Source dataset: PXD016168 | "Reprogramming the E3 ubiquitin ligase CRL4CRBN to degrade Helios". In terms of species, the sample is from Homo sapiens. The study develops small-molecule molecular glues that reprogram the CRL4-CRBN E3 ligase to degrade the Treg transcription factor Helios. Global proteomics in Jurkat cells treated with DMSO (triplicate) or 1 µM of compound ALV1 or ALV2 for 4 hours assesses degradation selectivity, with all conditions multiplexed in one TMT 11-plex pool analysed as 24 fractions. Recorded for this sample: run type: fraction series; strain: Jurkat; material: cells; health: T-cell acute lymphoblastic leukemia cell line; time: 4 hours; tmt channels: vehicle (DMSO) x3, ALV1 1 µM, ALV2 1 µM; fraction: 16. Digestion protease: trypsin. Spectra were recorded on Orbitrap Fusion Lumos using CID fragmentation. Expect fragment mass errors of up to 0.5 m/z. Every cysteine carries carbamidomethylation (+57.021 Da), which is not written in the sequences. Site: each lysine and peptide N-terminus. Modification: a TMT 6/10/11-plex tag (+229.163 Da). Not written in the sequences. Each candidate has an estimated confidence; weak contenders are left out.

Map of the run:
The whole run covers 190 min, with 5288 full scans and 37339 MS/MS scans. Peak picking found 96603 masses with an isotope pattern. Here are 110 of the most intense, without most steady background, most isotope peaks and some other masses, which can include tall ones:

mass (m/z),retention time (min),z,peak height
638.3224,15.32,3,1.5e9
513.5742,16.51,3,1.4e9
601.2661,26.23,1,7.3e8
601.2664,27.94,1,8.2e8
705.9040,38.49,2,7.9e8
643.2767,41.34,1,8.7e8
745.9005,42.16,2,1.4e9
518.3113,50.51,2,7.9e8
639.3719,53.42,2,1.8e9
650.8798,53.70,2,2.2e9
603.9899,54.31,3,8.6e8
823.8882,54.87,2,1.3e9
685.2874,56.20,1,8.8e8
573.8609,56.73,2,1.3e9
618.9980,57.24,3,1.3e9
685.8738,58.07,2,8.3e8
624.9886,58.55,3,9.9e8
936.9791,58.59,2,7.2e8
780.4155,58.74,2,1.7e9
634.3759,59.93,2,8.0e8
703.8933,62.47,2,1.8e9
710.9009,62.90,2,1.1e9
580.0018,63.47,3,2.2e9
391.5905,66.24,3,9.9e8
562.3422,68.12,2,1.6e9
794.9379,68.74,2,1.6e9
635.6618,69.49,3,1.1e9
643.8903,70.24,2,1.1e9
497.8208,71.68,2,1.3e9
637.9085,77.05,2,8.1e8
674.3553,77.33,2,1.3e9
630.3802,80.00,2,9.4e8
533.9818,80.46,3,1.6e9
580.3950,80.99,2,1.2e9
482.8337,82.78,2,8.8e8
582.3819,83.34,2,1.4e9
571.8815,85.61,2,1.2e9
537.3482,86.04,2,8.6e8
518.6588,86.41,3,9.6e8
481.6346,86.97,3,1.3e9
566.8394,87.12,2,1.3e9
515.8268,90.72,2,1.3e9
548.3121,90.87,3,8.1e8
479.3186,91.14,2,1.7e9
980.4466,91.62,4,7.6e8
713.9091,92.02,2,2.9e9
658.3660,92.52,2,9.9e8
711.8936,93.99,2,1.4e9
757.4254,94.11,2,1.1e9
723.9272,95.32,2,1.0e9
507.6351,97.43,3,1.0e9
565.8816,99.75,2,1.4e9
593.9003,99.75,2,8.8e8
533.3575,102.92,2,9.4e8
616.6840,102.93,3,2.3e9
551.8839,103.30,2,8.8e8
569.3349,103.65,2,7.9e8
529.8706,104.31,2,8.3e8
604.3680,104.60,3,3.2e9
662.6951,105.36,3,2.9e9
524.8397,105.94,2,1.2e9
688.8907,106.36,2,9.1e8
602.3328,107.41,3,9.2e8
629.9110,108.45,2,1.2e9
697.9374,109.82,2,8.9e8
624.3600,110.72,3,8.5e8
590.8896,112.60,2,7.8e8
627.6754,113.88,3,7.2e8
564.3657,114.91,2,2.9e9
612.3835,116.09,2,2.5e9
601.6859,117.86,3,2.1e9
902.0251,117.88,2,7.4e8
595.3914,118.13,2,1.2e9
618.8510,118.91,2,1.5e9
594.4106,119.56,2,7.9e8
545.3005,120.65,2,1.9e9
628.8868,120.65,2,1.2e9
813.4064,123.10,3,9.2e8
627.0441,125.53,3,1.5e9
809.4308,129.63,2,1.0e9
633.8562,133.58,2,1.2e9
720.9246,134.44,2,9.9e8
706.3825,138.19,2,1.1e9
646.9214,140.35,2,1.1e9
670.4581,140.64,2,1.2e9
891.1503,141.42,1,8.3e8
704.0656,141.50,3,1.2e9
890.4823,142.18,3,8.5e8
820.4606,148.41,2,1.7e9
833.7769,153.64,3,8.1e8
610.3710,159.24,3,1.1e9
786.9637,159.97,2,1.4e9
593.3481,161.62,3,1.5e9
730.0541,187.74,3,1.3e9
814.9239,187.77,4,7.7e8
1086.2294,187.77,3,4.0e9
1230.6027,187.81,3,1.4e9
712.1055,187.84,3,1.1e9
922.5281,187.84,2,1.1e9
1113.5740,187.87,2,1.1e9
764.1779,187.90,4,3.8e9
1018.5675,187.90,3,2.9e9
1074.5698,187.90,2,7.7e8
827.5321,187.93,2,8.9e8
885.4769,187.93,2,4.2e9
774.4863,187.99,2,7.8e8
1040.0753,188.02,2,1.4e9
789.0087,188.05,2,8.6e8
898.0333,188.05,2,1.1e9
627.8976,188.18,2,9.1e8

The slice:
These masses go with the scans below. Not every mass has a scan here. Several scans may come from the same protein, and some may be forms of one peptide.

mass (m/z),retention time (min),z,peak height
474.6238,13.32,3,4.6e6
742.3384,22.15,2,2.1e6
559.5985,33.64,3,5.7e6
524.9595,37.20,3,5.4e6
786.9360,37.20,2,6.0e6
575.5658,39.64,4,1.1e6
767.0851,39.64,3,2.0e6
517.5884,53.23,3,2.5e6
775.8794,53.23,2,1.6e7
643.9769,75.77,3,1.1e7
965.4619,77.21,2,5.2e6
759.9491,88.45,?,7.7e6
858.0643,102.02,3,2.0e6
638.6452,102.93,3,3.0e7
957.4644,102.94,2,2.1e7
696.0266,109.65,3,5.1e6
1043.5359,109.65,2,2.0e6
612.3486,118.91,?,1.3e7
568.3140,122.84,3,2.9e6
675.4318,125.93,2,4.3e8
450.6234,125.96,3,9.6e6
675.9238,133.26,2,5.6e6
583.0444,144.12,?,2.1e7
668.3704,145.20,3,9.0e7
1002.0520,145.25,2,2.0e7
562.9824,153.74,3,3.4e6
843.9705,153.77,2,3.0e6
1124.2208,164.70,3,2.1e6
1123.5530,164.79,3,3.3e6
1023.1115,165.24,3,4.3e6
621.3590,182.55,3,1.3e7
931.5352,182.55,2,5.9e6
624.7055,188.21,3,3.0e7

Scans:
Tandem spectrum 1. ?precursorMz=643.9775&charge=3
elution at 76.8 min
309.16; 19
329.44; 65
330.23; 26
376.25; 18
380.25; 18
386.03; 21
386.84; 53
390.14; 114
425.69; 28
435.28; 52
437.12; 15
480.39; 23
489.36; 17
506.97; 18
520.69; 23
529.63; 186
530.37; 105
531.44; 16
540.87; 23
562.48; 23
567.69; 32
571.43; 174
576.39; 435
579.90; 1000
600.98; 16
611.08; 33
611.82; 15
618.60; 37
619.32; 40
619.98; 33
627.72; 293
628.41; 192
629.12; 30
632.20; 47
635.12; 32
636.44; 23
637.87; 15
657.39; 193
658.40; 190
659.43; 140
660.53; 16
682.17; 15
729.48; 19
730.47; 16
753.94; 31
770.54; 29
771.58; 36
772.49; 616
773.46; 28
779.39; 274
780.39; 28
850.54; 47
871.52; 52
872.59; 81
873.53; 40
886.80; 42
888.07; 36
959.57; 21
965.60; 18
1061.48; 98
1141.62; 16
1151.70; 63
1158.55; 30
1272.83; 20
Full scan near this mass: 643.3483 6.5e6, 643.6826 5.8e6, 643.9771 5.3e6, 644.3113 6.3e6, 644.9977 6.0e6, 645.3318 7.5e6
Peak identities:
390.14,y6++
425.69,y7++
540.87,b7++
576.39,b8++
579.90,y10++
627.72,y11-H2O++ or y11-NH3++
636.44,y11++
772.49,b4
773.46,b4 isotope
779.39,y6
780.39,y6 isotope
850.54,y7
1061.48,y9
1151.70,b8
1158.55,y10
Ranked matches:
#1 EWNLPPNAPACM[Oxidation]ER: very strong

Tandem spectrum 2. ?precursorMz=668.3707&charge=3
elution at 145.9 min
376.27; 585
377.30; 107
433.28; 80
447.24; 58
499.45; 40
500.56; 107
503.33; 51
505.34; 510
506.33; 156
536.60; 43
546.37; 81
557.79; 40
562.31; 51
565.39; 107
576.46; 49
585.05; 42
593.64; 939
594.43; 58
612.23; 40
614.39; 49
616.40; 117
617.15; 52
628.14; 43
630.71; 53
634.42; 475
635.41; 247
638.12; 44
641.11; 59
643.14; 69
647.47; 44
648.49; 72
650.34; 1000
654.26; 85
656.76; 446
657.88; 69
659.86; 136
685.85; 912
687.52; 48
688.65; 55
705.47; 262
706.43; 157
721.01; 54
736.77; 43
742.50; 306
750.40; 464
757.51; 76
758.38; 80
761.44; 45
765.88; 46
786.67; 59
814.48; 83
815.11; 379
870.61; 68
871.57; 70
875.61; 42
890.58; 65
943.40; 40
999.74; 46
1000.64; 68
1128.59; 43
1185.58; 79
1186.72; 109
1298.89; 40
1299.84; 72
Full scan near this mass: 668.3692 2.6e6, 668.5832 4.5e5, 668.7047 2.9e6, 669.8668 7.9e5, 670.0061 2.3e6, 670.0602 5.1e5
Peak identities:
376.27,y1
377.30,y1 isotope
500.56,b7++
505.34,y2
506.33,y2 isotope
593.64,b9++
616.40,y3-H2O
634.42,y3
635.41,y3 isotope
650.34,b10++
685.85,b11++
705.47,y4
706.43,y4 isotope
757.51,b5
814.48,b13++
870.61,b6
875.61,y6
999.74,b7
1128.59,b8
1185.58,b9
1298.89,b10
Ranked matches:
#1 VADLELEEGLAEEK: very strong

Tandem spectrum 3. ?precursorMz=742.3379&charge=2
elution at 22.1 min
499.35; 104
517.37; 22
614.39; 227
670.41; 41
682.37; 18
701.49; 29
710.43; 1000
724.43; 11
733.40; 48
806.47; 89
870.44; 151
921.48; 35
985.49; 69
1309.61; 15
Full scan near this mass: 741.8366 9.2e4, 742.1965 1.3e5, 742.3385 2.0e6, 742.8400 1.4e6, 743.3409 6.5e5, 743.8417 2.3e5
Peak identities:
499.35,b3
614.39,b4
701.49,b5
733.40,precursor-H2O++
870.44,y8
985.49,y9
1309.61,b11
Ranked matches:
#1 GPDN[Deamidated]SM[Oxidation]GFGAER: strong

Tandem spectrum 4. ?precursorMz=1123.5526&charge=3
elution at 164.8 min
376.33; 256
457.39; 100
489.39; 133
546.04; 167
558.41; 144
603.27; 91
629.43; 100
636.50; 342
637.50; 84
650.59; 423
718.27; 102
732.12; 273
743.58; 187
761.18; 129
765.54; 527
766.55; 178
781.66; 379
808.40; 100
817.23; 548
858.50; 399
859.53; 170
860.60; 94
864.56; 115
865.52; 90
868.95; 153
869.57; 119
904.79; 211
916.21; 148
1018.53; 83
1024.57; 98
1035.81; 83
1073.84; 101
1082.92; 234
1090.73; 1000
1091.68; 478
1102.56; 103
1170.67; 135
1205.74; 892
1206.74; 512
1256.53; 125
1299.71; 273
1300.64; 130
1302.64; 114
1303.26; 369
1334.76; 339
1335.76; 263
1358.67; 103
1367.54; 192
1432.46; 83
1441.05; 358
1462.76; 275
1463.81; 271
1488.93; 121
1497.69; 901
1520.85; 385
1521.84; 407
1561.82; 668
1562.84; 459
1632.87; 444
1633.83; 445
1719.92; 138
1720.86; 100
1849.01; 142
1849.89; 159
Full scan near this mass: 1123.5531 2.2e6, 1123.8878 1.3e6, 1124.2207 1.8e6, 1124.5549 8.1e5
Peak identities:
376.33,y1
457.39,b2
489.39,y2
546.04,y7++
558.41,b3
629.43,b4
636.50,y3
637.50,y3 isotope
650.59,b10++
743.58,b5
761.18,y11++
765.54,y4
766.55,y4 isotope
781.66,b12++
817.23,b13++
858.50,b6
859.53,b6 isotope
864.56,y5
868.95,y13++
904.79,y14++
916.21,b15-H2O++
1024.57,b8-H2O
1035.81,y16++
1082.92,b18++
1090.73,y7
1091.68,y7 isotope
1170.67,b9
1205.74,y8
1206.74,y8 isotope
1256.53,y20++
1299.71,b10
1300.64,b10 isotope
1302.64,b22++
1334.76,y9
1335.76,y9 isotope
1367.54,b23++
1441.05,b24++
1462.76,b11
1463.81,y10
1497.69,b25++
1520.85,y11
1521.84,y11 isotope
1561.82,b12
1562.84,b12 isotope
1632.87,b13
1633.83,b13 isotope
1719.92,b14
1720.86,b14 isotope
1849.01,b15
1849.89,b15 isotope
Ranked matches:
#1 NLTANDPSQEYVASEGEEDPEVEFLK: very strong

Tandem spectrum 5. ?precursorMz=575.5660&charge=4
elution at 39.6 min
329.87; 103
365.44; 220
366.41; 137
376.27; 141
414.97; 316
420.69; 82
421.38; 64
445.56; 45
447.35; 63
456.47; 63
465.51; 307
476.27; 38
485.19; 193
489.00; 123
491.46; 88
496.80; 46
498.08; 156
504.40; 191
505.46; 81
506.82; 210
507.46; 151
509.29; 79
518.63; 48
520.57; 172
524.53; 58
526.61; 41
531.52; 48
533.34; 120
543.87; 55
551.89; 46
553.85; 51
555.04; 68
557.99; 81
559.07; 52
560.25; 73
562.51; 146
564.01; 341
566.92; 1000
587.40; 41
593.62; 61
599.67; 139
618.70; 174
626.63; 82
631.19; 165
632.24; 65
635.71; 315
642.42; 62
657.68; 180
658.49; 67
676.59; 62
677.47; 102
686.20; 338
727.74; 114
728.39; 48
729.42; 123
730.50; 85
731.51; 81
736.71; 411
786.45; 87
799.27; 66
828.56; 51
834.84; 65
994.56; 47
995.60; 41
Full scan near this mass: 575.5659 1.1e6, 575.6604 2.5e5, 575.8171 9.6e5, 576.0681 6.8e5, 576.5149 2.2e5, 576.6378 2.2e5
Peak identities:
376.27,y1
414.97,b8++
447.35,y2
465.51,b9++
491.46,y12+++
504.40,y3
505.46,y3 isotope
506.82,b10-H2O++
520.57,y8++
587.40,b5
631.19,b12++
635.71,y10++
686.20,y11++
729.42,b7
736.71,y12++
828.56,b8
Ranked matches:
#1 SGAAAAAVTTETAQHAQGAK: very strong

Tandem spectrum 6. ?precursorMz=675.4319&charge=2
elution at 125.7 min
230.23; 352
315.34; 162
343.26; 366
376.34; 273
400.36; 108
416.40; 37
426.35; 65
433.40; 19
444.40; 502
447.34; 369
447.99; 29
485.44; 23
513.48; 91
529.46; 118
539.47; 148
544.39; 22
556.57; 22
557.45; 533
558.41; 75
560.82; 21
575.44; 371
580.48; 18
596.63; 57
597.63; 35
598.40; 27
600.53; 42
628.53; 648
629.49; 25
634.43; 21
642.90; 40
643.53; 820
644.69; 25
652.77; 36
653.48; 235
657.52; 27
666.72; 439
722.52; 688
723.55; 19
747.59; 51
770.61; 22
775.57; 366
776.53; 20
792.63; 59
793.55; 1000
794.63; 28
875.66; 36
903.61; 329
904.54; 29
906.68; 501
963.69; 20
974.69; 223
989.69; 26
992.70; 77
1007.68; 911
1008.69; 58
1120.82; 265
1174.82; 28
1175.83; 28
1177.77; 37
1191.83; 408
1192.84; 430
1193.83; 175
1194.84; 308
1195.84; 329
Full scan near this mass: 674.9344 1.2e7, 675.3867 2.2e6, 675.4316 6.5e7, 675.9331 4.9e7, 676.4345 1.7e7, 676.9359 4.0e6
Peak identities:
315.34,a1
343.26,b1
376.34,y1
416.40,a2
426.35,b2-H2O
444.40,b2
447.34,y2
529.46,a3
539.47,b3-H2O
557.45,b3
575.44,y3
600.53,a4
628.53,b4
629.49,b4 isotope
666.72,precursor-H2O++
722.52,y4
723.55,y4 isotope
747.59,a5
775.57,b5
793.55,y5
794.63,y5 isotope
875.66,a6
903.61,b6
904.54,b6 isotope
906.68,y6
974.69,b7
989.69,y7-H2O
1007.68,y7
1008.69,y7 isotope
Ranked matches:
#1 LTIAFQAK: very strong

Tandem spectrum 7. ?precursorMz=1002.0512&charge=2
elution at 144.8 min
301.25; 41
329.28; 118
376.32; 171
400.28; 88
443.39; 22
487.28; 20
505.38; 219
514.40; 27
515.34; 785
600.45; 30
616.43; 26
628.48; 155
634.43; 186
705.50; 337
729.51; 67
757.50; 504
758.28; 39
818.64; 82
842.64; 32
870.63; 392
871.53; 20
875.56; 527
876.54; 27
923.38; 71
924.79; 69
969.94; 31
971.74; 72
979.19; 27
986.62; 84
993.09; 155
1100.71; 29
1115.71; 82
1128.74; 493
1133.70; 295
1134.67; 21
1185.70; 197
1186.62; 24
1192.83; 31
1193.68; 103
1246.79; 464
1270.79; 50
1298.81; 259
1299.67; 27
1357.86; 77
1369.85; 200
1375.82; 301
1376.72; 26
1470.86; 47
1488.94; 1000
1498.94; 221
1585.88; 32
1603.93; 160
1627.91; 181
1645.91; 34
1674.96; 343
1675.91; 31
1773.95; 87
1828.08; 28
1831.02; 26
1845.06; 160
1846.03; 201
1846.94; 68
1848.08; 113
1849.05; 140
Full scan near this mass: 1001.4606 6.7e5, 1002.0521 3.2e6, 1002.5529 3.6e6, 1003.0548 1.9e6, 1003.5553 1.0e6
Same neutral mass as scan 2, in a different charge state. Shared peaks include scan 2's b8, b9, b10, y1, y2, y3, y4 and y6.
Peak identities:
301.25,a1
329.28,b1
376.32,y1
400.28,b2
505.38,y2
515.34,b3
600.45,a4
616.43,y3-H2O
628.48,b4
634.43,y3
705.50,y4
729.51,a5
757.50,b5
818.64,y5
842.64,a6
870.63,b6
871.53,b6 isotope
875.56,y6
876.54,y6 isotope
971.74,a7
986.62,y7-H2O
993.09,precursor-H2O++
1100.71,a8
1115.71,y8-H2O
1128.74,b8
1133.70,y8
1134.67,y8 isotope
1185.70,b9
1186.62,b9 isotope
1246.79,y9
1270.79,a10
1298.81,b10
1299.67,b10 isotope
1357.86,y10-H2O
1369.85,b11
1375.82,y10
1376.72,y10 isotope
1488.94,y11
1498.94,b12
1585.88,y12-H2O
1603.93,y12
1627.91,b13
1674.96,y13
1675.91,y13 isotope
Ranked matches:
#1 VADLELEEGLAEEK: very strong

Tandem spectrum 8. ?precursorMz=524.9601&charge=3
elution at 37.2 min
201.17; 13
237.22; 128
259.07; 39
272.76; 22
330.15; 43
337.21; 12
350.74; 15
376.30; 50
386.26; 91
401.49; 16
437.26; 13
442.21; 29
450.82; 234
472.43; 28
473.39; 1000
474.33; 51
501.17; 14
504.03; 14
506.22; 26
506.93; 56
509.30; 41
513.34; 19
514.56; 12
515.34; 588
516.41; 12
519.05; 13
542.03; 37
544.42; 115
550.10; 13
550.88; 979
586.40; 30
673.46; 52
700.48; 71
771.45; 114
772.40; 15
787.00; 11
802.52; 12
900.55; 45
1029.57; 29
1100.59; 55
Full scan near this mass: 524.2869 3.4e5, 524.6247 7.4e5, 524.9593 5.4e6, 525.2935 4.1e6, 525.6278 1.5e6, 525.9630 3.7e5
Peak identities:
237.22,y2++ or b3++
272.76,y3++
376.30,y1
386.26,b6++
450.82,b7++
473.39,y2
474.33,y2 isotope
506.22,b8-H2O++
515.34,b8++
544.42,y3
550.88,y8++ or b9++
586.40,b4
673.46,y4
700.48,b5
771.45,b6
772.40,b6 isotope
802.52,y5
900.55,b7
1029.57,b8
Ranked matches:
#1 GADINAEEAPK: very strong

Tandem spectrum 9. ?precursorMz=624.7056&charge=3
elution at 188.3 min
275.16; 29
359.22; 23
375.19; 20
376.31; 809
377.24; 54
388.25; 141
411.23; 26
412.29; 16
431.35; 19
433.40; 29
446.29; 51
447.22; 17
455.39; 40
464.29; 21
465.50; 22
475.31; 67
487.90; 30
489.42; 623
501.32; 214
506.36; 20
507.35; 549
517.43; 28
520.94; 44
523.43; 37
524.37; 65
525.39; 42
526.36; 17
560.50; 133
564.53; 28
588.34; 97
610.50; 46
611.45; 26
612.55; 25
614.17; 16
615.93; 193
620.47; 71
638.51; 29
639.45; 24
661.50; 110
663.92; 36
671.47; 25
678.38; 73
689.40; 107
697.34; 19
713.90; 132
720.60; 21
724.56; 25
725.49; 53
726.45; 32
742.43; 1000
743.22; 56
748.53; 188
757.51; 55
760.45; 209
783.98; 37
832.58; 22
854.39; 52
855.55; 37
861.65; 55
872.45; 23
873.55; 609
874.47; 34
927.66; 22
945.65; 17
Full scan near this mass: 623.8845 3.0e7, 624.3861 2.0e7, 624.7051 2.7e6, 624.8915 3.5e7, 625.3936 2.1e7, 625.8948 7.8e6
Peak identities:
388.25,a2
446.29,y4
447.22,y4 isotope
517.43,y5
713.90,b12++
748.53,b13-H2O++ or y15-H2O++
832.58,y8
927.66,b7
Ranked matches:
#1 EGAILTLLSDIASALR: moderate
#2 EQTGRGSKGHK: very weak
The fragments do not clearly separate these candidates.

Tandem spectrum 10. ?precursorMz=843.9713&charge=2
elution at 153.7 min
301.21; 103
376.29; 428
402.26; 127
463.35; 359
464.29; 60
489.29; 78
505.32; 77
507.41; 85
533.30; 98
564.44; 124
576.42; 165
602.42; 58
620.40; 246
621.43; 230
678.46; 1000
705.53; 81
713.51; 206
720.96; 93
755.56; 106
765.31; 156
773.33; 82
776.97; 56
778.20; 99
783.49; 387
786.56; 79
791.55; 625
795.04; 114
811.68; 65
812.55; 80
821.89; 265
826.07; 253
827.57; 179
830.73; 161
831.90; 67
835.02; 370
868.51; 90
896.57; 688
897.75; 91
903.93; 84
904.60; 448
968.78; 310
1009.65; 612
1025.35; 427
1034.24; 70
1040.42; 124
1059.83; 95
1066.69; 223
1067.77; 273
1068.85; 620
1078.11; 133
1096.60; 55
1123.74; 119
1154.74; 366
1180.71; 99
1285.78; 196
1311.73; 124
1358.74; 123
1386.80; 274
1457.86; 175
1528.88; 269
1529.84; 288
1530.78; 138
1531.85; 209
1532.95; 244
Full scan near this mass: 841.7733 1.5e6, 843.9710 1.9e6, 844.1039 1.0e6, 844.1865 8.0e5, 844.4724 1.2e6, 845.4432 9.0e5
Peak identities:
301.21,b1
376.29,y1
402.26,b2
489.29,y2-H2O
505.32,a3
507.41,y2
533.30,b3
564.44,y3
602.42,b4-H2O
620.40,b4
621.43,y4
678.46,y5
755.56,a5
783.49,b5
791.55,y6
835.02,precursor-H2O++
896.57,b6
897.75,b6 isotope
904.60,y7
1009.65,b7
1066.69,b8
1067.77,y8
1123.74,b9
1154.74,y9
1180.71,b10
1285.78,y10
1311.73,b11
1386.80,y11
Ranked matches:
#1 ATMSYLLGGGMK: very strong

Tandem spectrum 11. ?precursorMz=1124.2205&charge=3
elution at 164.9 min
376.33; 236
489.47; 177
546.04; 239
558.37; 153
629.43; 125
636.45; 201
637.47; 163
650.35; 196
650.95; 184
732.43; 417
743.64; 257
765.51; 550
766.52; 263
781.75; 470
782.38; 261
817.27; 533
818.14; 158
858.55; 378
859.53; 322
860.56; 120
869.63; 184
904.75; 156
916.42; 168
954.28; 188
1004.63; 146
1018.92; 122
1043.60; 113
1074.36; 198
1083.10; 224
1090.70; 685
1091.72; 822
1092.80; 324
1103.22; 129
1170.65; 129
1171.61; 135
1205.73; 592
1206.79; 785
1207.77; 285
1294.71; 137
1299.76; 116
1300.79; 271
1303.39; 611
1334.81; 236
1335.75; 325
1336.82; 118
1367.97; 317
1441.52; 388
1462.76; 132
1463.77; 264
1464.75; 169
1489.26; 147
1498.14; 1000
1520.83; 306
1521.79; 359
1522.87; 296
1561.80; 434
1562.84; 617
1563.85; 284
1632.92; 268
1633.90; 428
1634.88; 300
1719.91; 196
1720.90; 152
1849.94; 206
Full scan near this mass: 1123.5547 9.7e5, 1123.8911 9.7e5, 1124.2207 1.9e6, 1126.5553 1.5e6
Peak identities:
376.33,y1
489.47,y2
546.04,y7++
558.37,b3
629.43,b4
636.45,y3
650.95,b10++
732.43,y10++ or b11++
765.51,y4
766.52,y4 isotope
817.27,b13++
904.75,y14++
916.42,b15-H2O++
954.28,y15++ or b16++
1018.92,b17++
1043.60,b8
1083.10,b18++
1090.70,y7
1171.61,b9
1205.73,y8
1300.79,b10
1303.39,b22++
1334.81,y9
1367.97,b23++
1441.52,b24++
1463.77,y10 or b11
1498.14,b25++
1520.83,y11
1521.79,y11 isotope
1562.84,b12
1563.85,b12 isotope
1632.92,y12-NH3
1633.90,b13
1634.88,b13 isotope
1719.91,y13-NH3
1849.94,b15
Ranked matches:
#1 NLTAN[Deamidated]DPSQEYVASEGEEDPEVEFLK isolated at M+1: weak
#2 NLTANDPSQEYVASEGEEDPEVEFLK isolated at M+2: very weak
#3 NLTANDPSQ[Deamidated]EYVASEGEEDPEVEFLK isolated at M+1: very weak
A deamidated peptide is hard to tell from a heavier isotope of the unmodified one.

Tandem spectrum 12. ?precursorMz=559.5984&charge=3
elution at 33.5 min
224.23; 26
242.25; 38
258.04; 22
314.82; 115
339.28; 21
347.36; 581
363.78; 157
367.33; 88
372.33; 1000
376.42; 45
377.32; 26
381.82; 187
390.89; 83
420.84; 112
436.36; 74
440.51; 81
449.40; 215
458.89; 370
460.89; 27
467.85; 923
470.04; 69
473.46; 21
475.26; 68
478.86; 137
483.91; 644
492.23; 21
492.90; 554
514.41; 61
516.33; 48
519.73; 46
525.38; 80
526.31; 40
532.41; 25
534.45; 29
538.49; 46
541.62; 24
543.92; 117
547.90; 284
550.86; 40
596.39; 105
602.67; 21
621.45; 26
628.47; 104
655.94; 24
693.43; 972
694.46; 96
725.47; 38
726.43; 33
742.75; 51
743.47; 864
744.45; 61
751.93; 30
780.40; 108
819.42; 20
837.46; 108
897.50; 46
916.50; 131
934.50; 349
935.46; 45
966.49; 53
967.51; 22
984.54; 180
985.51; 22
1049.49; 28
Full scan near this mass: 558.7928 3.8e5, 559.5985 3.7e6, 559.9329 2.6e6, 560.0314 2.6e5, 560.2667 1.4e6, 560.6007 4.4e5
Peak identities:
314.82,b3++
339.28,a1
347.36,y5++
367.33,b1
372.33,b4++
381.82,y6-H2O++
390.89,y6++
420.84,b5++
436.36,y3
440.51,b6-H2O++
449.40,b6++
458.89,y8-H2O++
467.85,y8++
483.91,b7-H2O++
492.90,b7++
514.41,b2
525.38,y9++
596.39,y4
621.45,b9++
628.47,b3
655.94,y11++
693.43,y5
694.46,y5 isotope
725.47,b4-H2O
743.47,b4
744.45,b4 isotope
751.93,b11++
780.40,y6
819.42,y7-H2O
837.46,y7
897.50,b6
916.50,y8-H2O
934.50,y8
935.46,y8 isotope
984.54,b7
985.51,b7 isotope
1049.49,y9
Ranked matches:
#1 HFNDPGSPCFNR: very strong

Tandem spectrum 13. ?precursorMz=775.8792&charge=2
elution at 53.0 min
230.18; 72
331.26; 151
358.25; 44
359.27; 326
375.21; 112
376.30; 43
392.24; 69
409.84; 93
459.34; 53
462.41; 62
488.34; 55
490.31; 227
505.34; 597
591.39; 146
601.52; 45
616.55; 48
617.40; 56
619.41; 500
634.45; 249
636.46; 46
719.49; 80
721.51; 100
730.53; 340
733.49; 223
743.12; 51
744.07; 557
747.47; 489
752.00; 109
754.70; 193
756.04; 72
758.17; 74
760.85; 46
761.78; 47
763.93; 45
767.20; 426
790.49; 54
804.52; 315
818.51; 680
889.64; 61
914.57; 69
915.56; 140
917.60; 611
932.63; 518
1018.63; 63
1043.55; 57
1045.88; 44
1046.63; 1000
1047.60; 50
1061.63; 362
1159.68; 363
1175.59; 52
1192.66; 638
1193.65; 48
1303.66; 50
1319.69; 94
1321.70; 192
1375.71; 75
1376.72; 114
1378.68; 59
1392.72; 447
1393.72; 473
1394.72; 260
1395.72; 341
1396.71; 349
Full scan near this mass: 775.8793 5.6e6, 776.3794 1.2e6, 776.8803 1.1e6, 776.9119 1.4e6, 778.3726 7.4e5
Peak identities:
331.26,a1
358.25,y6-H2O++
359.27,b1
375.21,y3-NH3
392.24,y3
462.41,a2
488.34,y4-NH3
490.31,b2
505.34,y4
591.39,a3
601.52,b3-H2O
617.40,y5-NH3
619.41,b3
634.45,y5
719.49,a4
730.53,b4-NH3
733.49,y6
747.47,b4
767.20,precursor-H2O++
790.49,a5
804.52,y7
818.51,b5
889.64,a6
914.57,y8-H2O
915.56,y8-NH3
917.60,b6
932.63,y8
1018.63,a7
1043.55,y9-H2O
1046.63,b7
1047.60,b7 isotope
1061.63,y9
1159.68,b8
1175.59,y10-NH3
1192.66,y10
1193.65,y10 isotope
1319.69,b9
1376.72,b10
Ranked matches:
#1 EMEQAVELCGR: very strong

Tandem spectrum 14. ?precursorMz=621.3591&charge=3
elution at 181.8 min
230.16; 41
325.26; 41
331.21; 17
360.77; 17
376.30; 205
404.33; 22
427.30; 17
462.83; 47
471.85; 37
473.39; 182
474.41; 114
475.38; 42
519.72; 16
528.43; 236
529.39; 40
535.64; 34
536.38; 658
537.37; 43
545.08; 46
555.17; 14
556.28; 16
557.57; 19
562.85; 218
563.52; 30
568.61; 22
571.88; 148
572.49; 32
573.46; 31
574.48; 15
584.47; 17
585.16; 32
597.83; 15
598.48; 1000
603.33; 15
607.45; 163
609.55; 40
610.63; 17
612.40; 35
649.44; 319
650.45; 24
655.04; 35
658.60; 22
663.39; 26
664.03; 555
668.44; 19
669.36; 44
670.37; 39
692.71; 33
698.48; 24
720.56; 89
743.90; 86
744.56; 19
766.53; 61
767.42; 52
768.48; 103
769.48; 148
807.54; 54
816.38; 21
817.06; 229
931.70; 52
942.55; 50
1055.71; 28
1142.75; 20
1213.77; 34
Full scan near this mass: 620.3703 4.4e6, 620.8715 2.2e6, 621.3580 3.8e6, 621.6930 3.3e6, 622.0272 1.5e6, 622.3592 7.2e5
Peak identities:
325.26,y3++
376.30,y1
404.33,y5++
462.83,b6-H2O++
471.85,b6++
528.43,b7++
529.39,b2
536.38,y2
537.37,y2 isotope
562.85,b8-H2O++
571.88,b8++
598.48,b9-H2O++ or b3-H2O
607.45,b9++
649.44,y3
650.45,y3 isotope
655.04,b10-H2O++
664.03,b10++
720.56,y4
743.90,b11++
807.54,y5
942.55,b6
1055.71,b7
1142.75,b8
1213.77,b9
Ranked matches:
#1 WLSPTQLSALCK: very strong

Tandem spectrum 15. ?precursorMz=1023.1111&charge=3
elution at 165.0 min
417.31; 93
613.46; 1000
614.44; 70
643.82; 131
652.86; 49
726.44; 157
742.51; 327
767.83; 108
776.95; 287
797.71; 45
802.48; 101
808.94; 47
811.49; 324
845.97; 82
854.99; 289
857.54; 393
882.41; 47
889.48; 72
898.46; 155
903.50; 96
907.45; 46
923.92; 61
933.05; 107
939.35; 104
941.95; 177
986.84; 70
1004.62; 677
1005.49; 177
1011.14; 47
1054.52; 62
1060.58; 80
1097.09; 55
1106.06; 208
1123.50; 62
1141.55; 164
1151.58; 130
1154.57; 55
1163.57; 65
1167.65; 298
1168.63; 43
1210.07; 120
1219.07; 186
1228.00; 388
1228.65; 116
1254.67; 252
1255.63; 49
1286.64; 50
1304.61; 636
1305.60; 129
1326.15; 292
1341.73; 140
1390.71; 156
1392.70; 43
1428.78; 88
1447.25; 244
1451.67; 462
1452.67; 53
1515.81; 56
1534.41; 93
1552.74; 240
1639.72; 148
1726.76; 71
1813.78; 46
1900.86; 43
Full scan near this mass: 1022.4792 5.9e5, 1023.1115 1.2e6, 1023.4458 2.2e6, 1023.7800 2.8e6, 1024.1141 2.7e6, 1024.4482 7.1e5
Peak identities:
417.31,y3
613.46,y5
614.44,y5 isotope
652.86,b9++
726.44,b10++
742.51,y6
776.95,b11++
808.94,y14++
811.49,b12-H2O++
854.99,b13-H2O++
857.54,y7
882.41,y15++
898.46,b14-H2O++
907.45,b14++
939.35,b6
941.95,b15-H2O++
1004.62,y8
1005.49,y8 isotope
1054.52,b7
1097.09,b17-H2O++
1106.06,b17++
1123.50,b8-H2O
1141.55,b8
1154.57,b18-H2O++
1163.57,b18++
1167.65,y9
1168.63,y9 isotope
1219.07,b19-H2O++
1228.00,b19++
1254.67,y10
1255.63,y10 isotope
1286.64,b9-H2O
1304.61,b9
1305.60,b9 isotope
1326.15,b21++
1341.73,y11
1390.71,b22++
1428.78,y12
1447.25,b23++
1451.67,b10
1452.67,b10 isotope
1515.81,y13
1552.74,b11
1639.72,b12
1726.76,b13
1813.78,b14
1900.86,b15
Ranked matches:
#1 YNDDSDDSYFTSSSSYFDEPVELR: very strong

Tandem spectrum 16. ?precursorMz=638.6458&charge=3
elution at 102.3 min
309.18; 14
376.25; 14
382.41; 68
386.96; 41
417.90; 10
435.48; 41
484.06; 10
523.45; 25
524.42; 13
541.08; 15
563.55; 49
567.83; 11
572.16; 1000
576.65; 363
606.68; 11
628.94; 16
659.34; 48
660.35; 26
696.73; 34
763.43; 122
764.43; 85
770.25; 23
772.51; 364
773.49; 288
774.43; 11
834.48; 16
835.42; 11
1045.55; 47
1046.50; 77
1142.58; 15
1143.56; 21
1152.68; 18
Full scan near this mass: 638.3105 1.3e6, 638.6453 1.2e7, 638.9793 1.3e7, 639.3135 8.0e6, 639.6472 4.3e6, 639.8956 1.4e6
Against scan 1, this peptide measures about 16.00 Da lighter. Recurring here: scan 1's b4 and b8++. Moved by the same mass, divided by the ion's charge: scan 1's y6 to 763.43, y6++ to 382.41, y7 to 834.48, y9 to 1045.55, y10 to 1142.58.
Peak identities:
382.41,y6++
386.96,b4++
523.45,y9++
572.16,y10++
576.65,b8++
659.34,b3
763.43,y6
772.51,b4
834.48,y7
835.42,y7 isotope
1045.55,y9
1142.58,y10
Ranked matches:
#1 EWNLPPNAPACMER: strong

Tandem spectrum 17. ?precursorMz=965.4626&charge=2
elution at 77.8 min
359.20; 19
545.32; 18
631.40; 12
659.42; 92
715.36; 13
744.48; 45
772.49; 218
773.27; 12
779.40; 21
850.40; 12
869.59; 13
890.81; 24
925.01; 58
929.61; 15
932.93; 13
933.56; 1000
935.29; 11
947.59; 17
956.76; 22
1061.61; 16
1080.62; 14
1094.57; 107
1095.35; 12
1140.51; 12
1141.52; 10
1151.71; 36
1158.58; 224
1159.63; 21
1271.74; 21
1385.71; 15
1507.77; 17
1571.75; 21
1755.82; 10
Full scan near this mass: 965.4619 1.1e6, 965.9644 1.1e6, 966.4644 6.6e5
Same neutral mass as scan 1, at another charge. Shared peaks include that scan's b4, b8, y6 and y10.
Peak identities:
545.32,b2
631.40,a3
659.42,b3
744.48,a4
772.49,b4
779.40,y6
869.59,b5
956.76,precursor-H2O++
1080.62,b7
1140.51,y10-H2O
1151.71,b8
1158.58,y10
1159.63,y10 isotope
1271.74,y11
1571.75,y13
Ranked matches:
#1 EWNLPPNAPACM[Oxidation]ER: very strong

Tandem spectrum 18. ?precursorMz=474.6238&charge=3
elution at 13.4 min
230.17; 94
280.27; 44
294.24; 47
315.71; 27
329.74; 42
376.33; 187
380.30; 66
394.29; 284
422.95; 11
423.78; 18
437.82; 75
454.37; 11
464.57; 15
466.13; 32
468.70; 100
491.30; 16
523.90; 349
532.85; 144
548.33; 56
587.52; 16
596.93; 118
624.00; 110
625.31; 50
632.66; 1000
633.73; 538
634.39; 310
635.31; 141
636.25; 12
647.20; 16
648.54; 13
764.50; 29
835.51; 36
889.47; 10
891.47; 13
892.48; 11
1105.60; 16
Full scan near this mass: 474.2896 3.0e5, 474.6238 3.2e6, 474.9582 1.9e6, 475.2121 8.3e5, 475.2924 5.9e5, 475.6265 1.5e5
Peak identities:
294.24,b1++
329.74,b2++
376.33,y1
394.29,b3++
437.82,b4++
468.70,precursor-H2O+++
491.30,y2
523.90,b6++
548.33,y3
587.52,b1
764.50,y5
835.51,y6
Ranked matches:
#1 KAESGDK: very strong

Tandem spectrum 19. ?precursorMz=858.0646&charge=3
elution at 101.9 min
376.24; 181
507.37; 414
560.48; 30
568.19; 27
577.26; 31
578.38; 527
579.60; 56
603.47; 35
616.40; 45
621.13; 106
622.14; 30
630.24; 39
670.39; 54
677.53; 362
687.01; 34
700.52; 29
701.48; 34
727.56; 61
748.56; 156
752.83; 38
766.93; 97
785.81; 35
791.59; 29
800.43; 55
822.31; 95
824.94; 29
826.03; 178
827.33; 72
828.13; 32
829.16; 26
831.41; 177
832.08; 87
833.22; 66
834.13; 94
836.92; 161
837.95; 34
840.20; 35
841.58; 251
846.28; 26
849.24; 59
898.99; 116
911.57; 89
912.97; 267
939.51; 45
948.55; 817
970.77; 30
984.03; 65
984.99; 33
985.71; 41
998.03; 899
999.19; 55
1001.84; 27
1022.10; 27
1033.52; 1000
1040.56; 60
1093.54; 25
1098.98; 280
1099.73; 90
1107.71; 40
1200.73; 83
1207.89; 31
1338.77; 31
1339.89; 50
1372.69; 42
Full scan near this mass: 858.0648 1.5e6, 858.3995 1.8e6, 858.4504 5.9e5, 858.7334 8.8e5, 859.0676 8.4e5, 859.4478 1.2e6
Peak identities:
376.24,y1
507.37,y2
560.48,y3-H2O
578.38,y3
630.24,b8++
677.53,y4
687.01,b9++
748.56,y5
766.93,b10++
822.31,b11-H2O++
831.41,b11++
836.92,y12++
911.57,y6
912.97,b12++
948.55,b13++
998.03,b14++
1033.52,b15++
1040.56,y7
1107.71,y16++
1200.73,y8
1372.69,b9
Ranked matches:
#1 EHCEDEETLCEYAVAMK: very strong

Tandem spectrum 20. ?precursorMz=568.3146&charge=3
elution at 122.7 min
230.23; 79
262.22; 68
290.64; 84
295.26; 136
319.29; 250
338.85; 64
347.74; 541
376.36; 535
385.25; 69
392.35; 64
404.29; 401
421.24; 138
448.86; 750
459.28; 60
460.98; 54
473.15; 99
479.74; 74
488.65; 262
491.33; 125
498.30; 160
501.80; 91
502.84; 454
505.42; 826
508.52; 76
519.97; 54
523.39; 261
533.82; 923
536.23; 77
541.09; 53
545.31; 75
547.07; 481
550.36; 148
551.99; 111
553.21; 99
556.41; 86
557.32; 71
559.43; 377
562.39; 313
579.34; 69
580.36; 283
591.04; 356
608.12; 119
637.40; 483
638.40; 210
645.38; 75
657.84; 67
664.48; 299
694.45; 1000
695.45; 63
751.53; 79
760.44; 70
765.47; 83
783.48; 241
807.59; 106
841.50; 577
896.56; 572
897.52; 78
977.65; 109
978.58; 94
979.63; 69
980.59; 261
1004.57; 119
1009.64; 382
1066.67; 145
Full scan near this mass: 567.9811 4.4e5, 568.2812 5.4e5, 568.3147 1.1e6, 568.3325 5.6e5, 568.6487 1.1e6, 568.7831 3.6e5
Against scan 10, this peptide measures about 15.99 Da heavier. Recurring here: scan 10's b5, b6, b7, b8 and y1. Moved by the same mass: that scan's y2 to 523.39, y3 to 580.36, y4 to 637.40, y5 to 694.45, y6 to 807.59.
Peak identities:
262.22,y2++
319.29,y4++
347.74,y5++
376.36,y1
404.29,y6++
448.86,b6++
460.98,y7++
523.39,y2
533.82,b8++
580.36,y3
591.04,b10++
637.40,y4
638.40,y4 isotope
664.48,b11++
694.45,y5
695.45,y5 isotope
765.47,b5-H2O
783.48,b5
807.59,y6
896.56,b6
897.52,b6 isotope
1009.64,b7
1066.67,b8
Ranked matches:
#1 ATMSYLLGGGM[Oxidation]K: very strong

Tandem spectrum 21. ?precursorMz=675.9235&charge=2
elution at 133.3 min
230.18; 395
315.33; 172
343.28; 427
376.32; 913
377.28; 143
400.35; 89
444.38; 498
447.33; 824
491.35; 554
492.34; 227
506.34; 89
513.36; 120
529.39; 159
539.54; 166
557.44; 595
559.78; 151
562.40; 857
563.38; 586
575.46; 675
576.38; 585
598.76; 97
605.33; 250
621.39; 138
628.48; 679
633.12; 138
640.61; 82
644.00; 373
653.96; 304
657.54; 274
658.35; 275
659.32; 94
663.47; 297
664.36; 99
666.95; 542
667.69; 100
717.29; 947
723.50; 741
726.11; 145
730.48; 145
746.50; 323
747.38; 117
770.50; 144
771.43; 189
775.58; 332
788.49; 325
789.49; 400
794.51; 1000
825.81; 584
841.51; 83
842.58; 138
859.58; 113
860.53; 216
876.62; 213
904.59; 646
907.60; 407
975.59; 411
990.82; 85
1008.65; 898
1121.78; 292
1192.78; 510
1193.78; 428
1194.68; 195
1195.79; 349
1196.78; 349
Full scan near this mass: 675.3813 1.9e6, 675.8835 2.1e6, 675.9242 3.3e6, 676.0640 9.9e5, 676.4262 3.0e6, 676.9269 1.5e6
Compared with scan 6, the neutral mass is about 0.98 Da heavier. Shared peaks include scan 6's b1, b2, b3, b4, b5, y1 and y2.
Peak identities:
315.33,a1
343.28,b1
376.32,y1
377.28,y1 isotope
444.38,b2
447.33,y2
529.39,a3
539.54,b3-H2O
557.44,b3
628.48,b4
666.95,precursor-H2O++
723.50,y4
775.58,b5
794.51,y5
876.62,a6
904.59,b6
907.60,y6
975.59,b7
1008.65,y7
Ranked matches:
#1 LTIAFQ[Deamidated]AK: very strong

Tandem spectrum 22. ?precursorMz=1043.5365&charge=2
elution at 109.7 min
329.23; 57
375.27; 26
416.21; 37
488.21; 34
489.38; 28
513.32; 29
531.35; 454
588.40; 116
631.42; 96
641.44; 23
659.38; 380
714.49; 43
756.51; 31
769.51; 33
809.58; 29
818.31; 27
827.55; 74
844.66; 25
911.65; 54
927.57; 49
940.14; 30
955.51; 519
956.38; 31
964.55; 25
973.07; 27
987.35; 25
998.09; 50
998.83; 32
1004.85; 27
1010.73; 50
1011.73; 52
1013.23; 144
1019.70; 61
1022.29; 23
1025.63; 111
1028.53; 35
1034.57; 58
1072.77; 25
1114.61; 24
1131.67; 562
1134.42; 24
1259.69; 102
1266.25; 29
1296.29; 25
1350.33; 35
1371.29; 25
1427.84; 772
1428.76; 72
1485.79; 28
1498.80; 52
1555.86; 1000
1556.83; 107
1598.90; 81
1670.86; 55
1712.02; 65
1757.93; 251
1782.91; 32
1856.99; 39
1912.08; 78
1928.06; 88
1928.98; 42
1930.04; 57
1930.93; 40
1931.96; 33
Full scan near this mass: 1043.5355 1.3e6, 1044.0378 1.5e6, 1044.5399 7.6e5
Peak identities:
329.23,b1
375.27,y3
416.21,b2
513.32,b3-H2O
531.35,b3
588.40,b4
631.42,a5
641.44,b5-H2O
659.38,b5
714.49,y6
756.51,b6
769.51,y14-H2O++
809.58,b7-H2O
827.55,b7
927.57,a8
955.51,b8
956.38,b8 isotope
1114.61,y9-NH3
1131.67,y9
1259.69,y10
1427.84,y12
1428.76,y12 isotope
1485.79,b12
1498.80,y13
1555.86,y14
1556.83,y14 isotope
1598.90,b13
1670.86,y15
1712.02,b14
1757.93,y16
1782.91,b15
1912.08,b16
Ranked matches:
#1 VSDGAPAQPCCLLIAER: very strong

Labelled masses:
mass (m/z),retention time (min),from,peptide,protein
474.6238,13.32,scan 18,KAESGDK,SLTM
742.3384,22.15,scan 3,GPDN[Deamidated]SM[Oxidation]GFGAER,CSDE1
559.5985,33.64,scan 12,HFNDPGSPCFNR,RNF14
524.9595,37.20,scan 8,GADINAEEAPK,CAMK4
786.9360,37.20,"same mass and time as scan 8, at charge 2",GADINAEEAPK,CAMK4
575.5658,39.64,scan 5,SGAAAAAVTTETAQHAQGAK,FECH
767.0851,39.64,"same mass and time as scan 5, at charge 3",SGAAAAAVTTETAQHAQGAK,FECH
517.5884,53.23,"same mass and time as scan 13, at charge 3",EMEQAVELCGR,IKBKB
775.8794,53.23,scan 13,EMEQAVELCGR,IKBKB
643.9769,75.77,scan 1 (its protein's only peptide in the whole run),EWNLPPNAPACM[Oxidation]ER,WDR77 (rests on one peptide)
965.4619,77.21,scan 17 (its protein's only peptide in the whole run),EWNLPPNAPACM[Oxidation]ER,WDR77 (rests on one peptide)
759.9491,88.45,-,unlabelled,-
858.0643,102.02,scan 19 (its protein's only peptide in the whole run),EHCEDEETLCEYAVAMK,SAMTOR (rests on one peptide)
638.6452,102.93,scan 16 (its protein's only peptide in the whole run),EWNLPPNAPACMER,WDR77 (rests on one peptide)
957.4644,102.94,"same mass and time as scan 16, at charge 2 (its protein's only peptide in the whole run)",EWNLPPNAPACMER,WDR77 (rests on one peptide)
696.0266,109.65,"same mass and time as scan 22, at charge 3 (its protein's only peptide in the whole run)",VSDGAPAQPCCLLIAER,PER1 (rests on one peptide)
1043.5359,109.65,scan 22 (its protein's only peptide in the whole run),VSDGAPAQPCCLLIAER,PER1 (rests on one peptide)
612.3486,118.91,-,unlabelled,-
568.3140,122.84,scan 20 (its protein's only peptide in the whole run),ATMSYLLGGGM[Oxidation]K,TTC19 (rests on one peptide)
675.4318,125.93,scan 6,LTIAFQAK,CSDE1
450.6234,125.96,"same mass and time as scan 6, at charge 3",LTIAFQAK,CSDE1
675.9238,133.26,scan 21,LTIAFQ[Deamidated]AK,CSDE1
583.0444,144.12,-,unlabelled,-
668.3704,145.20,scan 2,VADLELEEGLAEEK,CAMK4
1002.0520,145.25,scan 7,VADLELEEGLAEEK,CAMK4
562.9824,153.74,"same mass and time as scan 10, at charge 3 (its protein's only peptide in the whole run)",ATMSYLLGGGMK,TTC19 (rests on one peptide)
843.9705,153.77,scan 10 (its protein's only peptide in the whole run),ATMSYLLGGGMK,TTC19 (rests on one peptide)
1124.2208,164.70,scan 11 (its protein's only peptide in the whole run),NLTAN[Deamidated]DPSQEYVASEGEEDPEVEFLK isolated at M+1 (uncertain),CIR1 (rests on one peptide)
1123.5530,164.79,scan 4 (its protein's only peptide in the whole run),NLTANDPSQEYVASEGEEDPEVEFLK,CIR1 (rests on one peptide)
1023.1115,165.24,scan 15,YNDDSDDSYFTSSSSYFDEPVELR,ARFGAP3
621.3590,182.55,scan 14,WLSPTQLSALCK,RNF14
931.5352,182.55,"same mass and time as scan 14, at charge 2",WLSPTQLSALCK,RNF14
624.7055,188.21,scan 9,EGAILTLLSDIASALR (uncertain),"IKBKB, if the peptide is right"

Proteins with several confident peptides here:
- Scans 2, 7 and 8: 2 peptides of Calcium/calmodulin-dependent protein kinase type IV (CAMK4, Q16566). These scans cover residues 405-415 and 427-440 of its 473 residues.
- Scans 3, 6 and 21: 2 peptides of Cold shock domain-containing protein E1 (CSDE1, O75534). These scans cover residues 468-475 and 778-789 of its 798 residues.
- Scans 12 and 14: 2 peptides of E3 ubiquitin-protein ligase RNF14 (RNF14, Q9UBS8). These scans cover residues 97-108 and 445-456 of its 474 residues.